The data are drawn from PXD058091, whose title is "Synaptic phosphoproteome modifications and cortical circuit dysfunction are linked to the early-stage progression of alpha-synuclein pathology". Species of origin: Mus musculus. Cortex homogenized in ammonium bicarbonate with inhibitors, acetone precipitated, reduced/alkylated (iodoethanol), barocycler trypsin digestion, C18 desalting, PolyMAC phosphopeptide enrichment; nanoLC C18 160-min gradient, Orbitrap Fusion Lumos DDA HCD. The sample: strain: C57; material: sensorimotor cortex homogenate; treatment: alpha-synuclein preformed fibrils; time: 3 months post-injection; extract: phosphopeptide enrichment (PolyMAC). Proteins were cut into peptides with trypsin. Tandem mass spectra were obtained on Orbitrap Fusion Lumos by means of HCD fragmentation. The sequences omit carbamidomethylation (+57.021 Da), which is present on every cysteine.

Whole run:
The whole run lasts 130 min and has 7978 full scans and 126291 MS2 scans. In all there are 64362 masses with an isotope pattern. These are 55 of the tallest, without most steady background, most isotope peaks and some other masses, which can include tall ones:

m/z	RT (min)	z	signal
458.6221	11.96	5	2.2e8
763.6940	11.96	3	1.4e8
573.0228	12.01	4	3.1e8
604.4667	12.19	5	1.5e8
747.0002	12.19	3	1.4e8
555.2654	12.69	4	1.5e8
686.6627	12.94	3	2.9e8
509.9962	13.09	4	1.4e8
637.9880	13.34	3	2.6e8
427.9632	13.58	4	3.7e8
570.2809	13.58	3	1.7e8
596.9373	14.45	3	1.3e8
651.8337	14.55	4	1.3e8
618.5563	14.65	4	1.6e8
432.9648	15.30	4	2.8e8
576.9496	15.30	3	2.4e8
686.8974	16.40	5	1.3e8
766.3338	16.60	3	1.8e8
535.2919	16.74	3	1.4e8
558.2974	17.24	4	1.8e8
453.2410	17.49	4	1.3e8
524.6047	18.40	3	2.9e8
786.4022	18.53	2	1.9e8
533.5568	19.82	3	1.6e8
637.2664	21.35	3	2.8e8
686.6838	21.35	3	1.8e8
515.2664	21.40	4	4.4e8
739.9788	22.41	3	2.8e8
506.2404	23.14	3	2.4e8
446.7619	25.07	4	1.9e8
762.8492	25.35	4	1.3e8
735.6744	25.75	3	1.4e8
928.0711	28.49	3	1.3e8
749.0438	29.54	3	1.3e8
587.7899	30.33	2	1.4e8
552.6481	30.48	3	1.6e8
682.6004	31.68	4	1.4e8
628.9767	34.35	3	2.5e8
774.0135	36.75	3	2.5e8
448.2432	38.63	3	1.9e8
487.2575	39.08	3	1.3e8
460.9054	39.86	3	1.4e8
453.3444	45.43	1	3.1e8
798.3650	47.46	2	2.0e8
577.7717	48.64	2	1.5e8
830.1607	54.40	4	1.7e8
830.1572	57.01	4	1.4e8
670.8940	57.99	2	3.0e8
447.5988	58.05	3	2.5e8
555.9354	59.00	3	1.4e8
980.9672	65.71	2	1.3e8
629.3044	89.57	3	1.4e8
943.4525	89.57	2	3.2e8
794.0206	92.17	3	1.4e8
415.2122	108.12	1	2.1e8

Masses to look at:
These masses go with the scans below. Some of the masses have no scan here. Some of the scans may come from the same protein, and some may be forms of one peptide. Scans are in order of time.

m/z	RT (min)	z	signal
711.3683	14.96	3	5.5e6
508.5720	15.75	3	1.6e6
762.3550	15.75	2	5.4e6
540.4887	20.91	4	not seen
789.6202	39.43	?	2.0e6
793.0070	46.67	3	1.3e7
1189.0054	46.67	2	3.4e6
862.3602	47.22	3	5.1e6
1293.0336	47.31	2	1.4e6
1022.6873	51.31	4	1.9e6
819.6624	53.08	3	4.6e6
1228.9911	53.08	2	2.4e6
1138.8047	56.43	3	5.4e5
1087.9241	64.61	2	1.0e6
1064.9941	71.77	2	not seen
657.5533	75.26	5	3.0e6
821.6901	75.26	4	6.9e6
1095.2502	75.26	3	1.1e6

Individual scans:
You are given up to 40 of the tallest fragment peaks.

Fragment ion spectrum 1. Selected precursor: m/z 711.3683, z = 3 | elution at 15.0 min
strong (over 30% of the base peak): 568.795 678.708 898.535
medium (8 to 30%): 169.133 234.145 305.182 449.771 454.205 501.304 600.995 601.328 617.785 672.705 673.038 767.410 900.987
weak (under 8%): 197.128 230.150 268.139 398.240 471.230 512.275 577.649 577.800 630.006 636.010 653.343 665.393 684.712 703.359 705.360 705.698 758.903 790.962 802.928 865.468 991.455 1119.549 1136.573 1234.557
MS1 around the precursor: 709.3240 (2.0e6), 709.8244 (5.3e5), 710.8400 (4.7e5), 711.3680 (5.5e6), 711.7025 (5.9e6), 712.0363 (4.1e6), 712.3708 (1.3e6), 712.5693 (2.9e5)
Hits: {"(pyro)-QRADSRES(ph)LKPATKPVASK": "50%", "(pyro)-QRADS(ph)RESLKPATKPVASK": "40%"}
Source protein: Microtubule-associated protein 1B (Map1b, P14873)
Ions assigned under the best match:
m/z 234.145: y2 +SK
m/z 305.182: y3 +A
m/z 501.304: y5 +PV
m/z 898.535: y9
m/z 449.771: y9^2
m/z 268.139: b2 +(pyro)-QR
m/z 454.205: b4 +AD
m/z 1234.557: b10
m/z 617.785: b10^2
m/z 790.962: y15-H3PO4^2
m/z 1136.573: b10-H3PO4
m/z 568.795: b10-H3PO4^2
m/z 703.359: b13-H3PO4^2
m/z 767.410: b14-H3PO4^2
m/z 865.468: b16-H3PO4^2
m/z 900.987: b17-H3PO4^2
m/z 678.708: parent-H3PO4^3
m/z 705.360: parent-H2O^3
m/z 705.698: parent-NH3^3
m/z 169.133: internal PV-CO
m/z 197.128: internal PV
m/z 230.150: internal TK
m/z 398.240: internal KPAT

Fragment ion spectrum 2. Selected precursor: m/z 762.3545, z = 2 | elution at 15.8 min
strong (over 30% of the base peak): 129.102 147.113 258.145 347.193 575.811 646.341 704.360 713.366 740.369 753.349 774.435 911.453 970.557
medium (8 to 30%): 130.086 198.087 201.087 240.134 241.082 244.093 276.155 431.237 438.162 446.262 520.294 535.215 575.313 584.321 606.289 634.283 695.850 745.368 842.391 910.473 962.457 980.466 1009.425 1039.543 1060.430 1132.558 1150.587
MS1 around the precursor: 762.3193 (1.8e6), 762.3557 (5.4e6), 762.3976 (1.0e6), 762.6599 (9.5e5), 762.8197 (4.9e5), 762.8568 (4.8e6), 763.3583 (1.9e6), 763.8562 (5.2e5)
Hits: {"EEQS(ph)PVKAEVAEK": "99%"}
Source protein: Microtubule-associated protein 1B (Map1b, P14873)
Ions assigned:
m/z 147.113: y1 +K
m/z 276.155: y2 +E
m/z 347.193: y3 +A
m/z 446.262: y4 +V
m/z 646.341: y6 +AE
m/z 774.435: y7 +K
m/z 970.557: y9 +PV
m/z 129.102: y1-H2O
m/z 130.086: y1-NH3
m/z 258.145: y2-H2O
m/z 520.294: y10-H3PO4^2
m/z 584.321: y11-H3PO4^2
m/z 241.082: b2-H2O
m/z 980.466: b9-H3PO4
m/z 1060.430: b9-H2O
m/z 713.366: parent-H3PO4^2
m/z 753.349: parent-H2O^2
m/z 201.087: internal AE

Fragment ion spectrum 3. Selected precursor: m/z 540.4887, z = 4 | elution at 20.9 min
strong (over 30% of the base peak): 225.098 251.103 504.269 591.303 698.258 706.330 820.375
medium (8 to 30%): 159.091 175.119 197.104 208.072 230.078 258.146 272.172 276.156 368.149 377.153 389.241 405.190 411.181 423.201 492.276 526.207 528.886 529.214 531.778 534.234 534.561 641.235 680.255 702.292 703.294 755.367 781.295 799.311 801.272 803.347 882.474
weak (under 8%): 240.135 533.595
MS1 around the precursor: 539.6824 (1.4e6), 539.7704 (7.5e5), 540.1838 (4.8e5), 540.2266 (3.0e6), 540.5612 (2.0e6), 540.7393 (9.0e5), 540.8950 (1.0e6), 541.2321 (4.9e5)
Hits: {"HSPTEDDES(ph)AKAEADVHLK": "85%", "HSPT(ph)EDDESAKAEADVHLK": "5%"}
Source protein: Microtubule-associated protein 1B (Map1b, P14873)
Ions assigned under the best match:
m/z 882.474: y8
m/z 225.098: b2 +HS
m/z 423.201: b4 +PT
m/z 755.367: y14-H3PO4^2
m/z 405.190: b4-H2O
m/z 534.234: b5-H2O
m/z 526.207: b10-H3PO4^2
m/z 197.104: a2
Probably mixed in: SHWDDGTNDSDLEK, 3+, precursor 540.23. Ions: y2 276.156, y3 389.241, b3 411.181, y4 504.269, y5 591.303, b5 641.235, b6 698.258, y6 706.330

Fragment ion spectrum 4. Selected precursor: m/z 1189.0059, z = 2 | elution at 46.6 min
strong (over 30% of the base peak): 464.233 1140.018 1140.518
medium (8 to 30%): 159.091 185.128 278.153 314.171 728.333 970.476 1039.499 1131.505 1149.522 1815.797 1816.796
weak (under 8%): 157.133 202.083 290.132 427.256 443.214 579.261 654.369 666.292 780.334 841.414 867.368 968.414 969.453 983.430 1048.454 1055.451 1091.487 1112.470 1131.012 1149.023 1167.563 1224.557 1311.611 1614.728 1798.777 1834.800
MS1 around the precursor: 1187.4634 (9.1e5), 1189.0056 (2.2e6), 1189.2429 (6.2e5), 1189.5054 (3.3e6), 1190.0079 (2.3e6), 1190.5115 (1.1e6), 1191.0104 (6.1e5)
Hits: {"IAELEEERS(ph)QGSTSNSDWMK": "99%"}
Source protein: Microtubule-associated protein 1B (Map1b, P14873)
Ions assigned:
m/z 278.153: y2 +MK
m/z 464.233: y3 +W
m/z 579.261: y4 +D
m/z 666.292: y5 +S
m/z 780.334: y6 +N
m/z 867.368: y7 +S
m/z 968.414: y8 +T
m/z 1055.451: y9 +S
m/z 1112.470: y10 +G
m/z 185.128: b2 +IA
m/z 314.171: b3 +E
m/z 427.256: b4 +L
m/z 970.476: b8
m/z 983.430: y17-H3PO4^2
m/z 1039.499: b9-H3PO4
m/z 1167.563: b10-H3PO4
m/z 1311.611: b12-H3PO4
m/z 1815.797: b17-H3PO4
m/z 157.133: a2
m/z 1140.018: parent-H3PO4^2
m/z 202.083: internal SN
m/z 443.214: internal AELE
m/z 159.091: imm W
m/z 1140.518: parent-H3PO4^2+i
m/z 1816.796: b17-H3PO4+i

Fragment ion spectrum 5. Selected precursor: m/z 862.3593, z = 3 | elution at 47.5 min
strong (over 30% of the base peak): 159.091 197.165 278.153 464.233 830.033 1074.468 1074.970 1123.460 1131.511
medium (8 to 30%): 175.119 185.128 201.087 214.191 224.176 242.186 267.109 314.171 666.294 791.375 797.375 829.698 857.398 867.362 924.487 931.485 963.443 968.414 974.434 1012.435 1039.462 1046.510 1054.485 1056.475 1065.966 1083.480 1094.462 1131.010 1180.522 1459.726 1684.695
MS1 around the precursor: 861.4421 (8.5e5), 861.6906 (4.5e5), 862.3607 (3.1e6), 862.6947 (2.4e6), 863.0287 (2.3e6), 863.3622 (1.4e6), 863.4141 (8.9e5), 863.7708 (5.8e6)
Compared with scan 4, this peptide measures about 208.06 Da heavier. Shared peaks include scan 4's y2, y3, y5, y7 and y8.
Hits: {"KIAELEEERS(ph)QGS(ph)TSNSDWMK": "85%"}
Source protein: Microtubule-associated protein 1B (Map1b, P14873)
Ions assigned:
m/z 278.153: y2 +MK
m/z 464.233: y3 +W
m/z 666.294: y5 +SD
m/z 867.362: y7 +SN
m/z 968.414: y8 +T
m/z 242.186: b2 +KI
m/z 1094.462: y10-H3PO4
m/z 1123.460: y19-H3PO4^2
m/z 224.176: b2-H2O
m/z 1012.435: b18-H3PO4^2
m/z 214.191: a2
m/z 829.698: parent-H3PO4^3
m/z 314.171: internal IAE
m/z 159.091: imm W
m/z 830.033: parent-H3PO4^3+i

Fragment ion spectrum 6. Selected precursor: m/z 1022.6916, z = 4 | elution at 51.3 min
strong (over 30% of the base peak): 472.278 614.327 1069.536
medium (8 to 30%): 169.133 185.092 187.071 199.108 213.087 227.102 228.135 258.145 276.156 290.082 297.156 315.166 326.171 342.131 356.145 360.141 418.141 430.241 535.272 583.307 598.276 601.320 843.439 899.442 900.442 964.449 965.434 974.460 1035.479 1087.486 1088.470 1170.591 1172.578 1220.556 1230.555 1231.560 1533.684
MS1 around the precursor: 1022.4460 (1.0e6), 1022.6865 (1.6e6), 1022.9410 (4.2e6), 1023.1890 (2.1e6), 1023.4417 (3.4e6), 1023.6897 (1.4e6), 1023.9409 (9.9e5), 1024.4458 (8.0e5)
Hits: {"ETEVSKGSAES(ph)PDEGITTTEGEGECEQTPEELEPVEK": "30%", "ETEVSKGS(ph)AESPDEGITTTEGEGECEQTPEELEPVEK": "10%", "ETEVS(ph)KGSAESPDEGITTTEGEGECEQTPEELEPVEK": "5%"}
Source protein: Microtubule-associated protein 1B (Map1b, P14873), if the peptide is right
Ions assigned under the best match:
m/z 276.156: y2 +EK
m/z 472.278: y4 +PV
m/z 601.320: y5 +E
m/z 843.439: y7 +EL
m/z 1069.536: y9 +PE
m/z 535.272: y9^2
m/z 1170.591: y10 +T
m/z 360.141: b3 +ETE
m/z 258.145: y2-H2O
m/z 583.307: y5-H2O
m/z 213.087: b2-H2O
m/z 342.131: b3-H2O
m/z 1087.486: b11-H3PO4
m/z 187.071: internal EG
m/z 199.108: internal TP
m/z 227.102: internal PE
m/z 290.082: internal EC
m/z 326.171: internal EPV
m/z 356.145: internal PEE
m/z 418.141: internal CEQ
m/z 598.276: internal PEELE

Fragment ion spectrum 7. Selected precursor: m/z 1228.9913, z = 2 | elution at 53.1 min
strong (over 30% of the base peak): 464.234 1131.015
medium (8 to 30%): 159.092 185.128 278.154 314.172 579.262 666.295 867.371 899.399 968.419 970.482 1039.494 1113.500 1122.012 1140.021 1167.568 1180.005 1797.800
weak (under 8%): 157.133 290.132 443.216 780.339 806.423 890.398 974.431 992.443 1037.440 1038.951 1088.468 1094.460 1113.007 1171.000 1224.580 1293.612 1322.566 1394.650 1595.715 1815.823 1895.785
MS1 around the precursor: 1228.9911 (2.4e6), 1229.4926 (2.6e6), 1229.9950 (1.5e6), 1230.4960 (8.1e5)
Against scan 4, the neutral mass is about 79.97 Da heavier. Recurring here: scan 4's b8, y2, y3, y4, y5, y6, y7 and y8.
Hits: {"IAELEEERS(ph)QGS(ph)TSNSDWMK": "90%", "IAELEEERS(ph)QGST(ph)SNSDWMK": "5%"}
Source protein: Microtubule-associated protein 1B (Map1b, P14873)
Ions assigned under the best match:
m/z 278.154: y2 +MK
m/z 464.234: y3 +W
m/z 579.262: y4 +D
m/z 666.295: y5 +S
m/z 780.339: y6 +N
m/z 867.371: y7 +S
m/z 968.419: y8 +T
m/z 185.128: b2 +IA
m/z 314.172: b3 +E
m/z 970.482: b8
m/z 1322.566: b11 +S(ph)QG
m/z 1037.440: y9-H3PO4
m/z 1094.460: y10-H3PO4
m/z 1167.568: b10-H3PO4
m/z 1224.580: b11-H3PO4
m/z 1895.785: b17-H3PO4
m/z 157.133: a2
m/z 1180.005: parent-H3PO4^2
m/z 443.216: internal AELE
m/z 159.092: imm W

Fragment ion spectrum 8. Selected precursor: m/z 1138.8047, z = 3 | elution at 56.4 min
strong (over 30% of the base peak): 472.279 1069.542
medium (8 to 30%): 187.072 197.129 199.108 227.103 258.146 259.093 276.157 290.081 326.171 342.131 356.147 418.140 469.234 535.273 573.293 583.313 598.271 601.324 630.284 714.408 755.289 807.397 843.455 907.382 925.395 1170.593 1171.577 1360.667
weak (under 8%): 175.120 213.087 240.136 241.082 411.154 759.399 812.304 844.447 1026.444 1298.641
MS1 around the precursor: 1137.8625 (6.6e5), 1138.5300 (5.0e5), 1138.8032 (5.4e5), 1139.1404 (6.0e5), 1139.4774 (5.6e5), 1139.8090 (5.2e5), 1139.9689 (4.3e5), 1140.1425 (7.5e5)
Hits: {"GSAES(ph)PDEGITTTEGEGECEQTPEELEPVEK": "80%", "GS(ph)AESPDEGITTTEGEGECEQTPEELEPVEK": "10%"}
Source protein: Microtubule-associated protein 1B (Map1b, P14873)
Ions assigned under the best match:
m/z 276.157: y2 +EK
m/z 472.279: y4 +PV
m/z 601.324: y5 +E
m/z 714.408: y6 +L
m/z 843.455: y7 +E
m/z 1069.542: y9 +PE
m/z 535.273: y9^2
m/z 1170.593: y10 +T
m/z 1298.641: y11 +Q
m/z 258.146: y2-H2O
m/z 583.313: y5-H2O
m/z 755.289: b8-H3PO4
m/z 812.304: b9-H3PO4
m/z 925.395: b10-H3PO4
m/z 1026.444: b11-H3PO4
m/z 187.072: internal EG
m/z 197.129: internal PV
m/z 199.108: internal TP
m/z 213.087: internal PD
m/z 227.103: internal PE
m/z 241.082: internal EE-H2O
m/z 259.093: internal EE
m/z 290.081: internal EC
m/z 326.171: internal EPV
m/z 342.131: internal PDE
m/z 356.147: internal PEE
m/z 418.140: internal CEQ
m/z 469.234: internal PEEL
m/z 598.271: internal PEELE

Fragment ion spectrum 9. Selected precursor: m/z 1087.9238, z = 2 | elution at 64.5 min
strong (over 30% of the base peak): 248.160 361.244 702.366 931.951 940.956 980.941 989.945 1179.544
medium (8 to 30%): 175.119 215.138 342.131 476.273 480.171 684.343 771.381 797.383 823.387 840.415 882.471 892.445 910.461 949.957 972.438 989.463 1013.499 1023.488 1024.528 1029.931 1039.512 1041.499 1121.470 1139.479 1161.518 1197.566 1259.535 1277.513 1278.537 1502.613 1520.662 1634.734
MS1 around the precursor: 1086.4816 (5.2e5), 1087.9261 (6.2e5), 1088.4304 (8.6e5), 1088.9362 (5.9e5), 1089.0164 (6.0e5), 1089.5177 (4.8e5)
Hits: {"ELEAERS(ph)LMS(ph)S(ph)PEDLTK": "85%"}
Source protein: Microtubule-associated protein 1B (Map1b, P14873)
Ions assigned:
m/z 248.160: y2 +TK
m/z 361.244: y3 +L
m/z 476.273: y4 +D
m/z 702.366: y6 +PE
m/z 1139.479: b9
m/z 771.381: y7-H3PO4
m/z 797.383: b7-H3PO4
m/z 910.461: b8-H3PO4
m/z 1041.499: b9-H3PO4
m/z 1121.470: b9-H2O
m/z 215.138: a2
m/z 342.131: internal PED

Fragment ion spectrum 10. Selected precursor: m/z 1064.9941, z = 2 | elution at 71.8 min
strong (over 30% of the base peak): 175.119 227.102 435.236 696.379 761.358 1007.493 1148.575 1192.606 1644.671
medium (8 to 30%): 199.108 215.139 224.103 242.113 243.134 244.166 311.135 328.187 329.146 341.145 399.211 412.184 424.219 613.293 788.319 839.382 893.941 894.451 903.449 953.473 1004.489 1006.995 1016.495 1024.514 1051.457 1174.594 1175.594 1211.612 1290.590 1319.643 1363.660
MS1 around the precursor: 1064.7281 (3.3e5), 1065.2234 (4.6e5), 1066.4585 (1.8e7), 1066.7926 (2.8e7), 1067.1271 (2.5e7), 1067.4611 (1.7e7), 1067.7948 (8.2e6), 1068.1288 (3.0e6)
Hits: {"PEPSGSIGNPAASTS(ph)PSLSHR": "85%"}
Source protein: Microtubule-associated protein 1B (Map1b, P14873)
Ions assigned:
m/z 175.119: y1 +R
m/z 399.211: y3 +SH
m/z 696.379: y6 +PSL
m/z 1051.457: y9 +STS(ph)
m/z 1290.590: y12 +PAA
m/z 227.102: b2 +PE
m/z 839.382: b9
m/z 953.473: y9-H3PO4
m/z 1024.514: y10-H3PO4
m/z 1192.606: y12-H3PO4
m/z 1363.660: y14-H3PO4
m/z 199.108: a2
m/z 224.103: internal PSG-H2O
m/z 242.113: internal PSG
m/z 329.146: internal PSGS

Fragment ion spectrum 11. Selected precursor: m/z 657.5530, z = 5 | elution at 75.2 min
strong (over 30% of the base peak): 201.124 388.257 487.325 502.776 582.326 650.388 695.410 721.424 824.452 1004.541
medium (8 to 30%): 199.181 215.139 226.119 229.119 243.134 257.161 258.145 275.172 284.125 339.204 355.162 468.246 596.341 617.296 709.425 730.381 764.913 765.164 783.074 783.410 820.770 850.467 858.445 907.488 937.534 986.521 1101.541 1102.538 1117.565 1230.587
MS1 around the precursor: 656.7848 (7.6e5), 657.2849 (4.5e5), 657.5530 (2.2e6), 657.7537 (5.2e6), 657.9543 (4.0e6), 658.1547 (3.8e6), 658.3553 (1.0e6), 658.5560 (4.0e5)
Hits: {"DIKPQLELIEDEEKLKETQPGEAYVIQK": "99%"}
Source protein: Microtubule-associated protein 1B (Map1b, P14873)
Ions assigned:
m/z 275.172: y2 +QK
m/z 388.257: y3 +I
m/z 487.325: y4 +V
m/z 650.388: y5 +Y
m/z 721.424: y6 +A
m/z 850.467: y7 +E
m/z 907.488: y8 +G
m/z 1004.541: y9 +P
m/z 502.776: y9^2
m/z 1117.565: y19^2
m/z 783.074: y20^3 +I
m/z 820.770: y21^3 +L
m/z 229.119: b2 +DI
m/z 582.326: b5 +KPQ
m/z 695.410: b6 +L
m/z 824.452: b7 +E
m/z 937.534: b8 +L
m/z 257.161: y2-H2O
m/z 258.145: y2-NH3
m/z 339.204: b3-H2O
m/z 201.124: a2
m/z 215.139: internal LE-CO
m/z 226.119: internal PQ
m/z 243.134: internal LE
m/z 284.125: internal PGE
m/z 355.162: internal PGEA
m/z 468.246: internal PQLE
m/z 617.296: internal PGEAYV
m/z 783.410: y20^3+i

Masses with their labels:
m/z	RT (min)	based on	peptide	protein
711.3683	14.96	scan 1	(pyro)-QRADSRES(ph)LKPATKPVASK (site uncertain)	Map1b
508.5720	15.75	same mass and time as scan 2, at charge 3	EEQS(ph)PVKAEVAEK	Map1b
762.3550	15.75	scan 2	EEQS(ph)PVKAEVAEK	Map1b
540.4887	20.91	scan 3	HSPTEDDES(ph)AKAEADVHLK (site uncertain)	Map1b
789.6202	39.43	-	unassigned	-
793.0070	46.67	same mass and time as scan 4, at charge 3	IAELEEERS(ph)QGSTSNSDWMK	Map1b
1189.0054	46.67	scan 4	IAELEEERS(ph)QGSTSNSDWMK	Map1b
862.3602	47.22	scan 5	KIAELEEERS(ph)QGS(ph)TSNSDWMK	Map1b
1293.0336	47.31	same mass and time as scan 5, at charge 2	KIAELEEERS(ph)QGS(ph)TSNSDWMK	Map1b
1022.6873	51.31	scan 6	ETEVSKGSAES(ph)PDEGITTTEGEGECEQTPEELEPVEK (only a guess)	Map1b, if the peptide is right
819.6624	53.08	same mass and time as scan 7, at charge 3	IAELEEERS(ph)QGS(ph)TSNSDWMK (site uncertain)	Map1b
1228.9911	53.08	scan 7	IAELEEERS(ph)QGS(ph)TSNSDWMK (site uncertain)	Map1b
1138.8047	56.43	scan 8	GSAES(ph)PDEGITTTEGEGECEQTPEELEPVEK (site uncertain)	Map1b
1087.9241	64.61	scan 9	ELEAERS(ph)LMS(ph)S(ph)PEDLTK	Map1b
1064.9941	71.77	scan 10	PEPSGSIGNPAASTS(ph)PSLSHR	Map1b
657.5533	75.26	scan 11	DIKPQLELIEDEEKLKETQPGEAYVIQK	Map1b
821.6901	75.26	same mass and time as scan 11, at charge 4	DIKPQLELIEDEEKLKETQPGEAYVIQK	Map1b
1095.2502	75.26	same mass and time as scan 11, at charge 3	DIKPQLELIEDEEKLKETQPGEAYVIQK	Map1b

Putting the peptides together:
- Scans 1, 2, 3, 4, 5, 7, 8, 9, 10 and 11: 9 peptides of Microtubule-associated protein 1B (Map1b, P14873). These scans cover residues 11-31, 327-347, 537-555, 611-623, 819-835, 850-877, 884-914 and 966-984 of its 2464 residues. Scan 6 may belong here too.